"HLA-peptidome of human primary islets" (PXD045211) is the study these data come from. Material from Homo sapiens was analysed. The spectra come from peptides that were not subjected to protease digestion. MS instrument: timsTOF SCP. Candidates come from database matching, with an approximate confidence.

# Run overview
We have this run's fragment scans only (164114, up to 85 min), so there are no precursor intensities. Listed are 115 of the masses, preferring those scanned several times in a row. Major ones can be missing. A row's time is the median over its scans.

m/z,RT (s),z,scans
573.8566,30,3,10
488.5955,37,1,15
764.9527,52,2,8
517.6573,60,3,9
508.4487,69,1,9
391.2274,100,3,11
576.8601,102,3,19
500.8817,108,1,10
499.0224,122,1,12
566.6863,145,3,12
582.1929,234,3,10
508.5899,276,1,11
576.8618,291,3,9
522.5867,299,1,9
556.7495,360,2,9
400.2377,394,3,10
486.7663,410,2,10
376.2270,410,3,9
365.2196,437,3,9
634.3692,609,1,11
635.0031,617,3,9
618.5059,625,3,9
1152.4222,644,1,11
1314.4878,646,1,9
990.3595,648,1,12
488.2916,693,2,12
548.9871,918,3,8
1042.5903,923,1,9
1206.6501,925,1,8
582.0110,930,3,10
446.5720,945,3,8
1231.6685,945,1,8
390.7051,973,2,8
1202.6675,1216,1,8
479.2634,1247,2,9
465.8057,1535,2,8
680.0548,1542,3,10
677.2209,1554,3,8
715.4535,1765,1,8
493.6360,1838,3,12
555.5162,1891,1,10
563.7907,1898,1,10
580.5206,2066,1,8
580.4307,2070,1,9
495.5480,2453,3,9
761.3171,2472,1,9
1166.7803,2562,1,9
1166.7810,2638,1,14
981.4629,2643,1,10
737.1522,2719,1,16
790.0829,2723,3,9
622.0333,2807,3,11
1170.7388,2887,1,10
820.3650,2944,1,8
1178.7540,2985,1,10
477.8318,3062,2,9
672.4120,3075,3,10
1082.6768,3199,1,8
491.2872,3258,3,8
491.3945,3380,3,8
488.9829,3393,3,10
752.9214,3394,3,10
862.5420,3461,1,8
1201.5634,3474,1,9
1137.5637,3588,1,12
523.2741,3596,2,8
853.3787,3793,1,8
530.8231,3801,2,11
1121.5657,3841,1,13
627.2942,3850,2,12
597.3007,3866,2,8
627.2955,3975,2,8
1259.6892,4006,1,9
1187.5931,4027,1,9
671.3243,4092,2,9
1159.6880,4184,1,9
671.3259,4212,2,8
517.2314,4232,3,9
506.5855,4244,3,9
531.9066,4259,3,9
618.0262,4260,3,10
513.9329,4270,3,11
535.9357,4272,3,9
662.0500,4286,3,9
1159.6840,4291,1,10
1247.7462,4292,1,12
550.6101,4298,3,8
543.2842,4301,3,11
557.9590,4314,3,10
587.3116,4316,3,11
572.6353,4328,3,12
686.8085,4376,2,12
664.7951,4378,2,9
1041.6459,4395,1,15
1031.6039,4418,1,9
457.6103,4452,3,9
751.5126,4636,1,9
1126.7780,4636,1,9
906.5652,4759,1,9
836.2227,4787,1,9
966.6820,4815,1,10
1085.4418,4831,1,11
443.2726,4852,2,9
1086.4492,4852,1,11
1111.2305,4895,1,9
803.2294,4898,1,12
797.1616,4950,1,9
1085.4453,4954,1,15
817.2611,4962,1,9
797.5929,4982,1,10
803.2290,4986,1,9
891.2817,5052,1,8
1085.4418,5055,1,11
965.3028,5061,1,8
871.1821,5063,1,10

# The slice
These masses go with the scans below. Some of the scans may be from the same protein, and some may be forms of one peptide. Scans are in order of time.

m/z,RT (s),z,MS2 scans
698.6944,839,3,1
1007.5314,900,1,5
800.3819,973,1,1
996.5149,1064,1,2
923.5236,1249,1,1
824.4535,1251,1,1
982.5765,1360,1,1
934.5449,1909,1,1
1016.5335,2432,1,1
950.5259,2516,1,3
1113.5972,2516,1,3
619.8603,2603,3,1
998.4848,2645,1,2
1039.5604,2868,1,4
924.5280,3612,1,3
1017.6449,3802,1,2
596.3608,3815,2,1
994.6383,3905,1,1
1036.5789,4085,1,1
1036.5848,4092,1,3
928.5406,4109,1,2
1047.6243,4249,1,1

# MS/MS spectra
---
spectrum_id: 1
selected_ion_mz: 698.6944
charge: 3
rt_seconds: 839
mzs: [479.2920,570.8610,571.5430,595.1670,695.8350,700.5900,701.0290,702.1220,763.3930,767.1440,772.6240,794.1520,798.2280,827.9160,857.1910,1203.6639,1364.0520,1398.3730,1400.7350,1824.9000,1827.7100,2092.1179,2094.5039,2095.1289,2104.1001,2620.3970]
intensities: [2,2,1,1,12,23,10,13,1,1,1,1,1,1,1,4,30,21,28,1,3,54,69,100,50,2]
Peaks accounted for: -
Match: none found

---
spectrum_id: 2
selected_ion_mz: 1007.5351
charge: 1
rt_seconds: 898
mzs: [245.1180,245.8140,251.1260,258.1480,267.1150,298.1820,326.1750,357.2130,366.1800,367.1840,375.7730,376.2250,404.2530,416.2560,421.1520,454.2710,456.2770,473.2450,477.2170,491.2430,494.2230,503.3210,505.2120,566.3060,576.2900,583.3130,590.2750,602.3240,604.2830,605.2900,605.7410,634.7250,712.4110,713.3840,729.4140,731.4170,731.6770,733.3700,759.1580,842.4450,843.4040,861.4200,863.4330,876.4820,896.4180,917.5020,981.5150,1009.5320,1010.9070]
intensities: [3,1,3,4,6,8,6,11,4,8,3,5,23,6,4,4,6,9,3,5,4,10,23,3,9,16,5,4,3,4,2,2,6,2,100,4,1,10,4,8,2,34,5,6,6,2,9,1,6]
Peaks accounted for: y3 404.25; y4 503.32; y6 729.41; y7 876.48; b4 505.21; b5 604.28; b7 861.42; y2-H2O 258.15; b7-H2O 843.40; a2 251.13; a4 477.22; a5 576.29; int PEV 326.18; int EVK 357.21; int PEVK 454.27; int FPEV 473.25; int PEVKE 583.31
Match: MFPEVKEK
Confidence: 99%
Other possibilities: none in contention
From: Glutamate decarboxylase 2 (GAD2, Q05329)

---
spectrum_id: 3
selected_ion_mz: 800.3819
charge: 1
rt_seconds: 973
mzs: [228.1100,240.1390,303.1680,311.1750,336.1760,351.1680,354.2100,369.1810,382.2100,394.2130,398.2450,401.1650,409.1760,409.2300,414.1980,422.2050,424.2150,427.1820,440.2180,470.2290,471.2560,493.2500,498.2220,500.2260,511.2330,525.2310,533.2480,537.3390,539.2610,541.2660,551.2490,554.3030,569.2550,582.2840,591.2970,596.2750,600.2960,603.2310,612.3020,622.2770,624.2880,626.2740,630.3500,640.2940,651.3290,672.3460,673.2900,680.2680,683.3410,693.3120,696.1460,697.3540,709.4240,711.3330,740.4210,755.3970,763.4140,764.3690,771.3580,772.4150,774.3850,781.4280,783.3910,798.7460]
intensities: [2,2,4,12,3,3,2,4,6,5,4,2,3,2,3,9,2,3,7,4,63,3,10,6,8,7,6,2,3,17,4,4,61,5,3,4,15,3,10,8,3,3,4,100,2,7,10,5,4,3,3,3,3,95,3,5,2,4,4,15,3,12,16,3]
Peaks accounted for: y4 303.17; y6 471.26; y7 600.30; b4 427.18; b5 498.22; b6 569.26; b7 640.29; b8 711.33; y7-H2O 582.28; b4-H2O 409.18; b6-H2O 551.25; b7-H2O 622.28; b8-H2O 693.31; a5 470.23; a6 541.27; a7 612.30; a8 683.34; int PAA 240.14; int PAAA 311.18; int EPAA 369.18; int PAAAA 382.21
Match: AEEPAAAAA
Confidence: 95%
Other possibilities: none in contention
From: Myristoylated alanine-rich C-kinase substrate (MARCKS, P29966)

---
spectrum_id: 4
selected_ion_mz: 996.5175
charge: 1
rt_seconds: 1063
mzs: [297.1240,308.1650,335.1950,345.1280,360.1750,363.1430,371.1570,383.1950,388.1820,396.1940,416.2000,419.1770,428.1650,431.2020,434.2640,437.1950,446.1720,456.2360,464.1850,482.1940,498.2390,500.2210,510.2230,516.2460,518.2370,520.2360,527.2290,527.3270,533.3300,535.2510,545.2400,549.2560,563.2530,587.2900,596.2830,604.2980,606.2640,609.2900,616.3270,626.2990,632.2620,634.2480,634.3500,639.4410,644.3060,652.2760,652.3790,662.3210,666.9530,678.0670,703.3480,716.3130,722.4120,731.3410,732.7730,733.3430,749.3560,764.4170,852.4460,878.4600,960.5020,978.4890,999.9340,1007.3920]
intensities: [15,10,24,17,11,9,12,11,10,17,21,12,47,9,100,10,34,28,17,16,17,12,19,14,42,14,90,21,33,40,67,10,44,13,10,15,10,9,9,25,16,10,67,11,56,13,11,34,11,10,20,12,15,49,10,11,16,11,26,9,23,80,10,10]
Peaks accounted for: y3 335.20; y4 434.26; y5 533.33; y8 852.45; b5 464.19; b6 563.25; b7 662.32; b8 749.36; b5-H2O 446.17; b6-H2O 545.24; b7-H2O 644.31; b8-H2O 731.34; a6 535.25; precursor-H2O 978.49
Match: GSMSTVVSTK
Confidence: 99%
Other possibilities: none in contention
From: Rapamycin-insensitive companion of mTOR (RICTOR, Q6R327)

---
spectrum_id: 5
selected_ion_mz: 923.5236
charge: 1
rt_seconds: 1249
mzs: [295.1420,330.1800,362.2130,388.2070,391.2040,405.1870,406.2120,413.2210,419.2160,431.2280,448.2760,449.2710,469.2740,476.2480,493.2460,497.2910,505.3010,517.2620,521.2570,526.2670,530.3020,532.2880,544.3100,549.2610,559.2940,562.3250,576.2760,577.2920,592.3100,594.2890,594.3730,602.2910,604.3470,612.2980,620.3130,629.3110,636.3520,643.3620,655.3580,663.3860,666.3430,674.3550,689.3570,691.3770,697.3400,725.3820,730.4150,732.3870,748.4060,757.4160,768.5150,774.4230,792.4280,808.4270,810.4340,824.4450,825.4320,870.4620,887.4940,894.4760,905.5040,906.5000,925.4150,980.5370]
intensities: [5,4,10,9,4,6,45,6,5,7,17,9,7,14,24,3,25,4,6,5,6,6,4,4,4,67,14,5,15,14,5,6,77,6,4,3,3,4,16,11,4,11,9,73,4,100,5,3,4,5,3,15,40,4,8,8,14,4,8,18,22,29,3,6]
Peaks accounted for: y4 448.28; y5 505.30; y6 562.33; y7 725.38; y8 824.45; b3 362.21; b4 419.22; b5 476.25; b6 604.35; b7 691.38; b8 792.43; y6-H2O 544.31; b7-NH3 674.36; b8-H2O 774.42; a7 663.39; precursor-H2O 905.50; precursor-NH3 906.50; int GGKS 330.18; int YGGK 406.21
Match: VVYGGKSTI
Confidence: 99%
Other possibilities: none in contention
From: U4/U6 small nuclear ribonucleoprotein Prp31 (PRPF31, Q8WWY3)

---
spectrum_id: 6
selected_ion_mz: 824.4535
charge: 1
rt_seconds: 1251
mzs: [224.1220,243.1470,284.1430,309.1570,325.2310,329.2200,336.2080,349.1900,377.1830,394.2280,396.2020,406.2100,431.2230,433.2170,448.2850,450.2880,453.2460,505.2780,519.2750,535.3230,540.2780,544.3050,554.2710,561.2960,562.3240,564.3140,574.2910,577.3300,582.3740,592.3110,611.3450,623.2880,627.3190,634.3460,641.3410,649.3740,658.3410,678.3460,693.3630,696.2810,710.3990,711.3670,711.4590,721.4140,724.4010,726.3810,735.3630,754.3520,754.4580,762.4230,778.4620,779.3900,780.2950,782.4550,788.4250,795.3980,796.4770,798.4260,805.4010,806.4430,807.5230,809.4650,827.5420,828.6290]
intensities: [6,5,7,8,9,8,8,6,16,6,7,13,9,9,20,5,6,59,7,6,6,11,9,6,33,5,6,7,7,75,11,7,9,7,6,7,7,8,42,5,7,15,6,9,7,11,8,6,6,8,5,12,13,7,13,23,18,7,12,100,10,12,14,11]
Relative to scan 5, this peptide measures about 99.07 Da lighter. The peaks in common include scan 5's y4 and y6. Shifted by that mass: scan 5's b5 to 377.18 (b4 here), b6 to 505.28 (b5 here), b7 to 592.31 (b6 here), b8 to 693.36 (b7 here).
Peaks accounted for: y4 448.29; y6 562.32; b4 377.18; b5 505.28; b6 592.31; b7 693.36; y6-H2O 544.31; b6-H2O 574.29; a4 349.19; a6 564.31; precursor-H2O 806.44; int GGK 243.15; int YGGK 406.21
Match: VYGGKSTI
Confidence: 90%
Other possibilities: YNVKSTL (10%)
The fragments do not clearly separate these candidates.
From: U4/U6 small nuclear ribonucleoprotein Prp31 (PRPF31, Q8WWY3)

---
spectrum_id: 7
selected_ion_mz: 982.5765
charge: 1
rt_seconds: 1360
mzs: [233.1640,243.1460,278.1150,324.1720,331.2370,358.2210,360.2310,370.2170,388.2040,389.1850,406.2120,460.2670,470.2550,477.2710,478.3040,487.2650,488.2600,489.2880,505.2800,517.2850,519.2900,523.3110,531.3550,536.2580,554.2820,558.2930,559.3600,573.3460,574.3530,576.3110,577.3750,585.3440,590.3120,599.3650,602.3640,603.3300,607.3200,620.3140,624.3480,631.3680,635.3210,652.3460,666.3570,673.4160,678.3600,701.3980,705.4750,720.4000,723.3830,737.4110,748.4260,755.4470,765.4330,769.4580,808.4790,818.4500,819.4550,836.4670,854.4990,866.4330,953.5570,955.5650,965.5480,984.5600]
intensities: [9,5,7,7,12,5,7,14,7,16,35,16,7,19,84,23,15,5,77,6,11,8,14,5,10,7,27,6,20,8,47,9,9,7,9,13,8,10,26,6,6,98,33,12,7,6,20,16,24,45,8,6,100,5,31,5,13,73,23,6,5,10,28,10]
Peaks accounted for: y3 331.24; y4 478.30; y5 577.38; y6 705.48; b2 278.12; b3 406.21; b4 505.28; b5 652.35; b6 765.43; b7 836.47; b4-H2O 487.27; b4-NH3 488.26; b5-NH3 635.32; b7-H2O 818.45; b7-NH3 819.46; a5 624.35; a7 808.48; precursor-NH3 965.55; int NK 243.15; int VFL 360.23; int NKVF 489.29
Match: YNKVFLAK
Confidence: 99%
Other possibilities: none in contention
From: 26S proteasome non-ATPase regulatory subunit 8 (PSMD8, P48556)

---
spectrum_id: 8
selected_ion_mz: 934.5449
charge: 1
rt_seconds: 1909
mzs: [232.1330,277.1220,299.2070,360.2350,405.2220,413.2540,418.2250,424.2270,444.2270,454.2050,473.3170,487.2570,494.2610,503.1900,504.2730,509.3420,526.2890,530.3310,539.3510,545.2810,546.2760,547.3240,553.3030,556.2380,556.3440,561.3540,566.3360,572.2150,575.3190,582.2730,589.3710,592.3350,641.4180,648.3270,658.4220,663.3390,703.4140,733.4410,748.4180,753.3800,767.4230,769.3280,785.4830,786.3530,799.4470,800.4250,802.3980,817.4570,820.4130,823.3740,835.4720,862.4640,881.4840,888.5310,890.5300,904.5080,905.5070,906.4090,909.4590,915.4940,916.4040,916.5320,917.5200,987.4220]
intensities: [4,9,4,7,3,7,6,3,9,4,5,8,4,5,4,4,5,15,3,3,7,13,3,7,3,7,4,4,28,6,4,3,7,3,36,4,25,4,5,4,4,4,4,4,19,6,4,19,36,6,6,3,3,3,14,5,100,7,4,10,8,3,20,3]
Peaks accounted for: y2 232.13; y3 360.24; y4 473.32; y5 530.33; y6 658.42; b2 277.12; b3 405.22; b5 575.32; b6 703.41; b7 817.46; y6-NH3 641.42; b4-H2O 444.23; b7-H2O 799.45; b7-NH3 800.43; a5 547.32; precursor-H2O 916.53; precursor-NH3 917.52; int KGL 299.21; int GLKN 413.25
Match: FEKGLKNV
Confidence: 99%
Other possibilities: none in contention
From: F-box/LRR-repeat protein 5 (FBXL5, Q9UKA1)

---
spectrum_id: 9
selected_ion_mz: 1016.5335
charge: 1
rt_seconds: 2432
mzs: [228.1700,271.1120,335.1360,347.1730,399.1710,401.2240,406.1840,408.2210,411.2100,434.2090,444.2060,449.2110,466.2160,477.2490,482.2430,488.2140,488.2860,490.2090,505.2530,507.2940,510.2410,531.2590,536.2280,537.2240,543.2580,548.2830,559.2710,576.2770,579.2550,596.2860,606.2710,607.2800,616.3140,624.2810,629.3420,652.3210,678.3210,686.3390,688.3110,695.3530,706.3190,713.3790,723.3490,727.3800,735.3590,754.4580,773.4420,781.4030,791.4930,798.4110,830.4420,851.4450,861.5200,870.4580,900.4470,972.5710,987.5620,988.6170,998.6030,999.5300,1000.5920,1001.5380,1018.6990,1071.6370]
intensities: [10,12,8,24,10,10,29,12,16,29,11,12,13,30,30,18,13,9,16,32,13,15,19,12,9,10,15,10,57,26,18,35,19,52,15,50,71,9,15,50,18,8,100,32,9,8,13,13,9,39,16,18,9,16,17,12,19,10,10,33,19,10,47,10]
Peaks accounted for: y4 507.29; y6 727.38; y7 798.41; b4 347.17; b5 510.24; b6 624.28; b7 723.35; b8 851.45; b6-H2O 606.27; b7-NH3 706.32; a5 482.24; a6 596.29; a7 695.35; int GYN 335.14; int GYNV 434.21
Match: FAAGYNVKF
Confidence: 99%
Other possibilities: none in contention
From: Phospholipid hydroperoxide glutathione peroxidase GPX4 (GPX4, P36969)

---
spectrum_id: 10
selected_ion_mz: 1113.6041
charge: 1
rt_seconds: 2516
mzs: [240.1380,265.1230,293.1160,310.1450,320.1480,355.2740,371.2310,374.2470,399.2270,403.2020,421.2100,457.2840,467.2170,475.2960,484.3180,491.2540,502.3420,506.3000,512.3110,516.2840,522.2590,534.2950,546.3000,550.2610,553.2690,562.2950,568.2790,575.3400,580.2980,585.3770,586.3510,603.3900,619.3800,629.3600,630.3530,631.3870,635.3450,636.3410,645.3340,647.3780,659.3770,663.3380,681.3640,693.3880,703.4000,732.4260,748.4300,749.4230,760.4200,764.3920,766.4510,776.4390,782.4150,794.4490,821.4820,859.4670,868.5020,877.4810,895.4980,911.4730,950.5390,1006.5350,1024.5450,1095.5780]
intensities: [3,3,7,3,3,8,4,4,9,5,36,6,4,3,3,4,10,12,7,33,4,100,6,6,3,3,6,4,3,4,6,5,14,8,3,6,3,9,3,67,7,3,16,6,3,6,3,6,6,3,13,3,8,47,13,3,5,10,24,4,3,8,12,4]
Peaks accounted for: y3 320.15; y4 467.22; y5 580.30; y6 693.39; y7 821.48; y8 950.54; b2 293.12; b3 421.21; b4 534.30; b5 647.38; b6 794.45; b7 895.50; b8 1024.55; y5-H2O 562.30; b4-H2O 516.28; b5-H2O 629.36; b5-NH3 630.35; b6-H2O 776.44; b7-H2O 877.48; b8-H2O 1006.54; a2 265.12; a4 506.30; a5 619.38; a6 766.45; precursor-H2O 1095.58; int KIL 355.27; int EKI 371.23; int ILF 374.25; int ILFT 475.30; int EKIL 484.32; int LFTE 491.25; int KILF 502.34
Match: YEKILFTEA
Confidence: 99%
Other possibilities: none in contention
From: 26S proteasome non-ATPase regulatory subunit 8 (PSMD8, P48556)

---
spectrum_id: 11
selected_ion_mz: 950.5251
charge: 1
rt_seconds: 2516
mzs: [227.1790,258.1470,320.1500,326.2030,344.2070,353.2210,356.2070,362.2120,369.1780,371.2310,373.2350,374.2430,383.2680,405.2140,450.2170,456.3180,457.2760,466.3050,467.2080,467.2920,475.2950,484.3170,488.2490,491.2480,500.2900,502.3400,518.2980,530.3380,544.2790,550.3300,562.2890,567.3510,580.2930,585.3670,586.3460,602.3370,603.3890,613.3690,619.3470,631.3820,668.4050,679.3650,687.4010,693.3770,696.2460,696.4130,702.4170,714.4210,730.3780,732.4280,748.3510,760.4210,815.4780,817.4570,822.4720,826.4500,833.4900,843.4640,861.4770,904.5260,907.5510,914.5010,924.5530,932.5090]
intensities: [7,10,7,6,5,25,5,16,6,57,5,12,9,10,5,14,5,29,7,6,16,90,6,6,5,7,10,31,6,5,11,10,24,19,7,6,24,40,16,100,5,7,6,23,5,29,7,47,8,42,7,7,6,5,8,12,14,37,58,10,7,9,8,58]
Relative to scan 10, this peptide measures about 163.08 Da lighter. Shared peaks include that scan's y3, y4, y5 and y6. Moved by the same mass: that scan's b6 to 631.38 (b5 here), b7 to 732.43 (b6 here), b8 to 861.48 (b7 here).
Peaks accounted for: y3 320.15; y4 467.21; y5 580.29; y6 693.38; b2 258.15; b3 371.23; b4 484.32; b5 631.38; b6 732.43; b7 861.48; y5-H2O 562.29; b4-H2O 466.31; b4-NH3 467.29; b5-H2O 613.37; b6-H2O 714.42; b7-H2O 843.46; a4 456.32; a5 603.39; a7 833.49; precursor-H2O 932.51; int IL 227.18; int LFT 362.21; int ILF 374.24; int ILFT 475.30; int LFTE 491.25; int KILF 502.34
Match: EKILFTEA
Confidence: 99%
Other possibilities: none in contention
From: 26S proteasome non-ATPase regulatory subunit 8 (PSMD8, P48556)

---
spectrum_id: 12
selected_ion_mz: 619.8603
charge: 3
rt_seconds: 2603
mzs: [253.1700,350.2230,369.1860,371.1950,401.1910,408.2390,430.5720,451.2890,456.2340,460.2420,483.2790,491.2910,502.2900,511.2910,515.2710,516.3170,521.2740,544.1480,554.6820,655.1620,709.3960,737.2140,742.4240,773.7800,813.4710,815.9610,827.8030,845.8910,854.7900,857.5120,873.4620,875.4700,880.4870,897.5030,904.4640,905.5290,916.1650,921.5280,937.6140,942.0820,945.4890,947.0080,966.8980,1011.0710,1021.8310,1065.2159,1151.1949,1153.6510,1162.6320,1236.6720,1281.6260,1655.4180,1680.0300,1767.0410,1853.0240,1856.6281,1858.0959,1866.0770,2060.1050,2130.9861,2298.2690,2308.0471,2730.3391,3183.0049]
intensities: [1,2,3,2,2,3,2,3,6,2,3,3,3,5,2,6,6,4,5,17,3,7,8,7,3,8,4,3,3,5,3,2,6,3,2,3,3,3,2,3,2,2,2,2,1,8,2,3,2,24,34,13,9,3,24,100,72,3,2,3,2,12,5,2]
Peaks accounted for: -
Match: none found

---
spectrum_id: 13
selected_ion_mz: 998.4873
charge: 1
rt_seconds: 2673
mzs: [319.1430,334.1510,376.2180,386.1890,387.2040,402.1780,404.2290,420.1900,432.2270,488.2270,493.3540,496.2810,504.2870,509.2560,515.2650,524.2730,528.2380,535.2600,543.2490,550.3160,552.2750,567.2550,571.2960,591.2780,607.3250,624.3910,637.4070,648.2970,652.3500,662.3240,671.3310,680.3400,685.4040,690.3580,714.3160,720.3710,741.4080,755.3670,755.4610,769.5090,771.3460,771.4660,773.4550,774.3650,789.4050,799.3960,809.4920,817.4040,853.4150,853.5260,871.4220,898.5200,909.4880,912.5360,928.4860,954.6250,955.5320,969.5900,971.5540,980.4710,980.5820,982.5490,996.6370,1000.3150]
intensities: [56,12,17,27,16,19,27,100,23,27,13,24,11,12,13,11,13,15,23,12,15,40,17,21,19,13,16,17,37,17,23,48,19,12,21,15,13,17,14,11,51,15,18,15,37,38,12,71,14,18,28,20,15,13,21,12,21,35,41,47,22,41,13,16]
Peaks accounted for: y2 319.14; y3 420.19; y4 567.26; y5 714.32; y6 771.35; b5 432.23; b7 680.34; b8 817.40; y3-H2O 402.18; b7-H2O 662.32; b8-H2O 799.40; a5 404.23; a7 652.35; a8 789.41; precursor-H2O 980.47; int FTH 386.19
Match: GAVGFFTHY
Confidence: 99%
Other possibilities: none in contention
From: Pecanex-like protein 3 (PCNX3, Q9H6A9)

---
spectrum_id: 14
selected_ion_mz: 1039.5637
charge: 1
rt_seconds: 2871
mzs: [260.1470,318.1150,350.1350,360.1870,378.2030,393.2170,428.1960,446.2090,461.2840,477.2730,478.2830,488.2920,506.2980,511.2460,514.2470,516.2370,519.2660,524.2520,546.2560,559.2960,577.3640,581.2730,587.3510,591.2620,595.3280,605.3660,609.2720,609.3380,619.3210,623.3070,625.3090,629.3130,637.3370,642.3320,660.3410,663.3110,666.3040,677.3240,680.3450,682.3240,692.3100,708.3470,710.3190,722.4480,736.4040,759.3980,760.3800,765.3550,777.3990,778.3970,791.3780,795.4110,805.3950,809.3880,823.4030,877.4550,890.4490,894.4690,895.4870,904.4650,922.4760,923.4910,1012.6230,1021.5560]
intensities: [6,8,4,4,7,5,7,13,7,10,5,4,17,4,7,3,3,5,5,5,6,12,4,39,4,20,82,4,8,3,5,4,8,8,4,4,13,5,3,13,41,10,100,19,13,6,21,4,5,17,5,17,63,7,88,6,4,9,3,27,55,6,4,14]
Peaks accounted for: y6 722.45; b3 318.12; b4 446.21; b5 609.27; b6 710.32; b7 823.40; b8 922.48; b4-H2O 428.20; b5-H2O 591.26; b6-H2O 692.31; b7-H2O 805.40; b8-H2O 904.47; a5 581.27; a6 682.32; a7 795.41; a8 894.47; int MK 260.15; int YTI 378.20; int KYT 393.22; int YTIV 477.27; int KYTI 506.30; int MKYT 524.25; int YTIV isotope 478.28; a8 isotope 895.49; b8 isotope 923.49
Match: DAMKYTIVV
Confidence: 99%
Other possibilities: none in contention
From: ATP synthase F(1) complex subunit alpha, mitochondrial (ATP5F1A, P25705)

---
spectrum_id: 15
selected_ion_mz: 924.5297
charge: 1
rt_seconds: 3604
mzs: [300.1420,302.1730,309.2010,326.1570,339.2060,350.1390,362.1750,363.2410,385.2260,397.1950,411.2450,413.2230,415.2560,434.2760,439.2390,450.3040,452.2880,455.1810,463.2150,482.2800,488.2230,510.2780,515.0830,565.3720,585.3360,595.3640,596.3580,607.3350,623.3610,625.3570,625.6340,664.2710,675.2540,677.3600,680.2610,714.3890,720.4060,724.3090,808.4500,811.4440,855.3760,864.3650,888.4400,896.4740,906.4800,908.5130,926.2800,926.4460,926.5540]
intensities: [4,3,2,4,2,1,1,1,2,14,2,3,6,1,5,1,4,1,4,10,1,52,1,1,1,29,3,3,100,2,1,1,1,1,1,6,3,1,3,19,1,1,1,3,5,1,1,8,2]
Peaks accounted for: y3 302.17; y4 415.26; y7 714.39; y8 811.44; b4 439.24; b5 510.28; b6 623.36; b7 720.41; a4 411.25; a5 482.28; a6 595.36; int PMA 300.14; int PPM 326.16; int PPMA 397.20; int PMAL 413.22; int PPMALP 607.34; a6 isotope 596.36
Match: LPPMALPSV
Confidence: 99%
Other possibilities: none in contention
From: Regenerating islet-derived protein 3-alpha (REG3A, Q06141) (or a close relative)

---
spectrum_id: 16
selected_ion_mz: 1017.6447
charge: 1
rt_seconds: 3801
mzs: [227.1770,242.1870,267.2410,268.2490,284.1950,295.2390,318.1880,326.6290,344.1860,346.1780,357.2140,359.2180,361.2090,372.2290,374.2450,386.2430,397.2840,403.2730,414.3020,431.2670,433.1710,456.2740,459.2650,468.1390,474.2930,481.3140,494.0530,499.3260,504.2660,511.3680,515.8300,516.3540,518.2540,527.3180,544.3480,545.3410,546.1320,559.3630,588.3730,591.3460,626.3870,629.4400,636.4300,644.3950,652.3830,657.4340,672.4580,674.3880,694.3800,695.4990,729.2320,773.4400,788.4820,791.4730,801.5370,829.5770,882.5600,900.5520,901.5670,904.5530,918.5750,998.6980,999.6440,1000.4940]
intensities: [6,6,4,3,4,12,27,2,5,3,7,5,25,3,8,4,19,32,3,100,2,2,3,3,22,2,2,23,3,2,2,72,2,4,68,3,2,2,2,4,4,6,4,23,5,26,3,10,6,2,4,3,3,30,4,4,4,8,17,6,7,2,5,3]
Peaks accounted for: y3 361.21; y4 474.29; y6 644.40; y7 791.47; y8 904.55; b2 227.18; b3 374.25; b4 431.27; b5 544.35; b6 657.43; b8 900.55; y6-H2O 626.39; a4 403.27; a5 516.35; a6 629.44; int IK 242.19; int GLI 284.20; int IKD 357.21
Match: ILFGLIKDV
Confidence: 99%
Other possibilities: none in contention
From: Pre-mRNA-splicing factor ATP-dependent RNA helicase DHX16 (DHX16, O60231)

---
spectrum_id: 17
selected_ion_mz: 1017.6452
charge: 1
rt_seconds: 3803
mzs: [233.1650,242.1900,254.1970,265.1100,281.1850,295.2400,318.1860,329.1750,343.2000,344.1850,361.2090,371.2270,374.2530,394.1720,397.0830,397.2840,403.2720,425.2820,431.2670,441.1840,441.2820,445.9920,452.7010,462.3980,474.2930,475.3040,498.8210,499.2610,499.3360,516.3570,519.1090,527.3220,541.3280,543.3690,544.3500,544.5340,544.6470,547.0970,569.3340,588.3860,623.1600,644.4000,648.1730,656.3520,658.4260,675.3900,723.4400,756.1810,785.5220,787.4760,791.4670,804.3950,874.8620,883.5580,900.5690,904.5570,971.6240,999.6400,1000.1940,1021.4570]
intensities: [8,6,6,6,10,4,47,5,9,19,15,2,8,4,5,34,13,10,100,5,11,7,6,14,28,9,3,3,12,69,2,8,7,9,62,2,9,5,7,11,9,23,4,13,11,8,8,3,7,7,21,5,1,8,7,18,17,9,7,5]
The same precursor as scan 16 and at about the same time. Shared peaks include that scan's b4, b5, b8, y3, y4, y6, y7 and y8.
Peaks accounted for: y3 361.21; y4 474.29; y6 644.40; y7 791.47; y8 904.56; b4 431.27; b5 544.35; b7 785.52; b8 900.57; y3-H2O 343.20; a4 403.27; a5 516.36; int LFG 318.19; y4 isotope 475.30
Match: ILFGLIKDV
Confidence: 99%
Other possibilities: none in contention
From: Pre-mRNA-splicing factor ATP-dependent RNA helicase DHX16 (DHX16, O60231)

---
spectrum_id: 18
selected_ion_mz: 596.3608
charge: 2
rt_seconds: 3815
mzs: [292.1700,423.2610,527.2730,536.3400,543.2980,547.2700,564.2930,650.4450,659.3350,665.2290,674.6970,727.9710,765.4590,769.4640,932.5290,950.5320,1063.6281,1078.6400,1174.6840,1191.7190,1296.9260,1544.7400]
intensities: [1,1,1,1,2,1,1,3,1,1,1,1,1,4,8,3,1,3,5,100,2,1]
Peaks accounted for: y3 423.26; y4 536.34; y7 950.53; y8 1063.63; b4 543.30; b6 769.46; b7 932.53; precursor 1191.72
Match: KLWDLLYKL
Confidence: 90%
Other possibilities: none in contention
From: Pecanex-like protein 3 (PCNX3, Q9H6A9)

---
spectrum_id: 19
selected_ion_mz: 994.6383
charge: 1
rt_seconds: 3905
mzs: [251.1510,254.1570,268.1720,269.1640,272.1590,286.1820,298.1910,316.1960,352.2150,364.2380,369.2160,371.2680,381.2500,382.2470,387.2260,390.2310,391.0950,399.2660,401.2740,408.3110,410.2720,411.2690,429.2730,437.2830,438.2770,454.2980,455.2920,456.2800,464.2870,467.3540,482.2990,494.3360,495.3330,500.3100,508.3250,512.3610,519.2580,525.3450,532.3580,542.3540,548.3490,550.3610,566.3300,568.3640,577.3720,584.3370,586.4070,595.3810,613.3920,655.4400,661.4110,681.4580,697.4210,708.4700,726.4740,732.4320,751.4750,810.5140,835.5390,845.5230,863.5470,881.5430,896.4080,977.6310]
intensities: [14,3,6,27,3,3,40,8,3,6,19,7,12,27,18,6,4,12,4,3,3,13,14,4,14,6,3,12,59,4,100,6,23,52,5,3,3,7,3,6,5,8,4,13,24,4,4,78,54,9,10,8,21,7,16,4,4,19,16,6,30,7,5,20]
Peaks accounted for: y2 269.16; y3 382.25; y4 495.33; y6 697.42; y7 810.51; b4 399.27; b5 500.31; b6 613.39; b7 726.47; b8 863.55; y2-H2O 251.15; y3-H2O 364.24; b4-H2O 381.25; b5-H2O 482.30; b6-H2O 595.38; b7-H2O 708.47; b8-H2O 845.52; a4 371.27; a8 835.54; precursor-NH3 977.63; int LITT 429.27
Match: ALITTILHL
Confidence: 80%
Other possibilities: AILTTLIHL (20%)
The sequence fits with Ile and with Leu.
From: Rapamycin-insensitive companion of mTOR (RICTOR, Q6R327) (or a close relative)

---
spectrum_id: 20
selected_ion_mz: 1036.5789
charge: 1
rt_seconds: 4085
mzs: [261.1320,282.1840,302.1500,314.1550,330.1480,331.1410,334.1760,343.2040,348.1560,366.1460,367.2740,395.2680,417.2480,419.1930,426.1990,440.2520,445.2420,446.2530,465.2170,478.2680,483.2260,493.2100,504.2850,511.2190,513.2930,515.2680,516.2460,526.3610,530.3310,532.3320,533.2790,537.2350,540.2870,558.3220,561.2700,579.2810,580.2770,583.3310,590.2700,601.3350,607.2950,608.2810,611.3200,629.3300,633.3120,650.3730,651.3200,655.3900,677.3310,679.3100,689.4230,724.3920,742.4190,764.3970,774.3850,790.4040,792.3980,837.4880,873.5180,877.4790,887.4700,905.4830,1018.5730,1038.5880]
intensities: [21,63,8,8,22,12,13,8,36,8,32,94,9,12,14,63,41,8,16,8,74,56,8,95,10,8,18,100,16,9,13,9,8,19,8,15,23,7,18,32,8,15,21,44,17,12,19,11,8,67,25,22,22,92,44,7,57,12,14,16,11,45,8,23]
Peaks accounted for: y5 526.36; y6 689.42; y8 873.52; b3 348.16; b4 511.22; b5 608.28; b6 679.31; b7 792.40; b8 905.48; b4-H2O 493.21; b5-H2O 590.27; b7-H2O 774.39; b8-H2O 887.47; a4 483.23; a5 580.28; a6 651.32; a7 764.40; a8 877.48; precursor-H2O 1018.57; int PAL 282.18; int PALI 395.27; int SYPA 419.19; int YPAL 445.24; int PSYPA 516.25; int PSYPAL 629.33; int YPAL isotope 446.25
Match: YPSYPALII
Confidence: 99%
Other possibilities: none in contention
From: Bromodomain and PHD finger-containing protein 3 (BRPF3, Q9ULD4) (or a close relative)

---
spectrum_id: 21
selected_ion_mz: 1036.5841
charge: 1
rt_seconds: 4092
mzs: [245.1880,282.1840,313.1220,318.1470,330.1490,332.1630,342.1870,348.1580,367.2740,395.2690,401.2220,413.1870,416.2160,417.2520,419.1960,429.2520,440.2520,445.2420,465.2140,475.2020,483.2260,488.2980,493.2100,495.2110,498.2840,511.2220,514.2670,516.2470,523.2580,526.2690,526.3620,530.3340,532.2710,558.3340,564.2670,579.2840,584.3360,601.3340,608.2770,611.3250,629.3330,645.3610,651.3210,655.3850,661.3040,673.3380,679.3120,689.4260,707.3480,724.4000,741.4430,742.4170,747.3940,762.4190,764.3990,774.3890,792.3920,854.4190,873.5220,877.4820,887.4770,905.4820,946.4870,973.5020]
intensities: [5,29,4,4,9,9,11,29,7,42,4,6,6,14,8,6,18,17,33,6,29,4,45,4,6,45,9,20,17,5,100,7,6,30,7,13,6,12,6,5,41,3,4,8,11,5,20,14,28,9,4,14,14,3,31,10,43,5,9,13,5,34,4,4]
The same precursor as scan 20 and at about the same time. Recurring here: that scan's b4, b5, b6, b7, b8, y5, y6 and y8.
Peaks accounted for: y2 245.19; y5 526.36; y6 689.43; y8 873.52; b3 348.16; b4 511.22; b5 608.28; b6 679.31; b7 792.39; b8 905.48; b4-H2O 493.21; b6-H2O 661.30; b7-H2O 774.39; b8-H2O 887.48; a4 483.23; a6 651.32; a7 764.40; a8 877.48; int PAL 282.18; int YPA 332.16; int PALI 395.27; int SYPA 419.20; int YPAL 445.24; int PSYPA 516.25; int PSYPAL 629.33
Match: YPSYPALII
Confidence: 99%
Other possibilities: none in contention
From: Bromodomain and PHD finger-containing protein 3 (BRPF3, Q9ULD4) (or a close relative)

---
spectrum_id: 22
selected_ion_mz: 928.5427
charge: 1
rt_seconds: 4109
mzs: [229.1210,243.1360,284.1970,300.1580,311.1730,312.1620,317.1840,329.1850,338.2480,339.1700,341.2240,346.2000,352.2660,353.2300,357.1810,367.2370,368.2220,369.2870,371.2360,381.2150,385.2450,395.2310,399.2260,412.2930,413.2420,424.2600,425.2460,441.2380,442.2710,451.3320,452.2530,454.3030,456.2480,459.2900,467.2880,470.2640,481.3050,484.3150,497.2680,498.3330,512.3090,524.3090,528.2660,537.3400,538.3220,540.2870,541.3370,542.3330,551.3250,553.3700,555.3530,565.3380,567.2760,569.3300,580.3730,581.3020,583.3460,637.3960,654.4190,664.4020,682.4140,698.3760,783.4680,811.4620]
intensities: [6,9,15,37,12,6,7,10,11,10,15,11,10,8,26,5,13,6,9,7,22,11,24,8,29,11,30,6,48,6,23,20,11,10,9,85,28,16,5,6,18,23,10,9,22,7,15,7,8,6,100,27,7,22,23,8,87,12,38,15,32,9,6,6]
Peaks accounted for: y3 346.20; y4 459.29; b3 284.20; b4 413.24; b5 470.26; b6 583.35; b7 682.41; b8 811.46; y2-H2O 229.12; b4-H2O 395.23; b5-H2O 452.25; b6-H2O 565.34; b7-H2O 664.40; a4 385.25; a5 442.27; a6 555.35; a7 654.42; a8 783.47; int LEG 300.16; int EGLV 399.23
Match: GLLEGLVEV
Confidence: 85%
Other possibilities: IENIIVEV (10%)
The fragments do not clearly separate these candidates.
From: Rapamycin-insensitive companion of mTOR (RICTOR, Q6R327)

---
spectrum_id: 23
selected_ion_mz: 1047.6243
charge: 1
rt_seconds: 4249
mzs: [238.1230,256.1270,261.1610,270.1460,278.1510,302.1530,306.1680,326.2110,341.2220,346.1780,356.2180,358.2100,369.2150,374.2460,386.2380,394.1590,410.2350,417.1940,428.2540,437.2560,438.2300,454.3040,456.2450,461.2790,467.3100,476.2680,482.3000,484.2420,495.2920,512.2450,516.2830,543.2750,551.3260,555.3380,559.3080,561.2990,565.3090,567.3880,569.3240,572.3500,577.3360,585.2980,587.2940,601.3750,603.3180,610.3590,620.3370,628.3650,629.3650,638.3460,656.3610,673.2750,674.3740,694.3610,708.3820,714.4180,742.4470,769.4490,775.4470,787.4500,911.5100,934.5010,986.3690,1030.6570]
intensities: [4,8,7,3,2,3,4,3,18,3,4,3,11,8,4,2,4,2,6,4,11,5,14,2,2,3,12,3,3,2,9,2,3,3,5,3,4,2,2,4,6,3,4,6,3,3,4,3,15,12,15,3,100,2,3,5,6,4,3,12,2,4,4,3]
Peaks accounted for: y3 306.17; y5 476.27; y6 577.34; y7 674.37; y8 787.45; b2 261.16; b3 374.25; b5 572.35; b6 629.37; b7 742.45; y6-H2O 559.31; y7-H2O 656.36; y8-H2O 769.45; a6 601.38; int PTG-H2O 238.12; int PTG 256.13; int LPTG 369.22; int PTGLS 456.25; int PTGLSS 543.28
Match: FLLPTGLSSL
Confidence: 99%
Other possibilities: none in contention
From: MIF4G domain-containing protein (MIF4GD, A9UHW6)

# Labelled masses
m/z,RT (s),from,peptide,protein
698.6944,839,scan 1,unknown,-
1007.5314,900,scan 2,MFPEVKEK,GAD2
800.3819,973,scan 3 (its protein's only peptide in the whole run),AEEPAAAAA,MARCKS (rests on one peptide)
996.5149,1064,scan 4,GSMSTVVSTK,RICTOR
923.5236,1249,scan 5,VVYGGKSTI,PRPF31
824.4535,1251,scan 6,VYGGKSTI,PRPF31
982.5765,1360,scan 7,YNKVFLAK,PSMD8
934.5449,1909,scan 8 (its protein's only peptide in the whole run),FEKGLKNV,FBXL5 (rests on one peptide)
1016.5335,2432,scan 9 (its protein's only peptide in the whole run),FAAGYNVKF,GPX4 (rests on one peptide)
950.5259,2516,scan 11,EKILFTEA,PSMD8
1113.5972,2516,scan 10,YEKILFTEA,PSMD8
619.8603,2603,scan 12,unknown,-
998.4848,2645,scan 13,GAVGFFTHY,PCNX3
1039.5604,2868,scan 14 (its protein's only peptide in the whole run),DAMKYTIVV,ATP5F1A (rests on one peptide)
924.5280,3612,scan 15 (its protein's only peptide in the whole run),LPPMALPSV,REG3A (or a close relative) (rests on one peptide)
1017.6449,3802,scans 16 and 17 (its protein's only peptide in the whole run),ILFGLIKDV,DHX16 (rests on one peptide)
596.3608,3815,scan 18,KLWDLLYKL,PCNX3
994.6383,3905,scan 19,ALITTILHL (I or L uncertain),RICTOR (or a close relative)
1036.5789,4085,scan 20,YPSYPALII,BRPF3 (or a close relative)
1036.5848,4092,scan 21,YPSYPALII,BRPF3 (or a close relative)
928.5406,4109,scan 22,GLLEGLVEV,RICTOR
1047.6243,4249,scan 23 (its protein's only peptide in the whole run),FLLPTGLSSL,MIF4GD (rests on one peptide)

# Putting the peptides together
- Scans 4, 19 and 22: 3 peptides of Rapamycin-insensitive companion of mTOR (RICTOR, Q6R327). These scans cover residues 226-234, 403-411 and 1253-1262 of its 1708 residues. 1 of the peptides could also come from a close relative.
- Scans 5 and 6: 2 peptides of U4/U6 small nuclear ribonucleoprotein Prp31 (PRPF31, Q8WWY3). These scans cover residues 433-441 of its 499 residues.
- Scans 7, 10 and 11: 3 peptides of 26S proteasome non-ATPase regulatory subunit 8 (PSMD8, P48556). These scans cover residues 241-248 and 279-287 of its 350 residues.
- Scans 13 and 18: 2 peptides of Pecanex-like protein 3 (PCNX3, Q9H6A9). These scans cover residues 1088-1096 and 1234-1242 of its 2034 residues.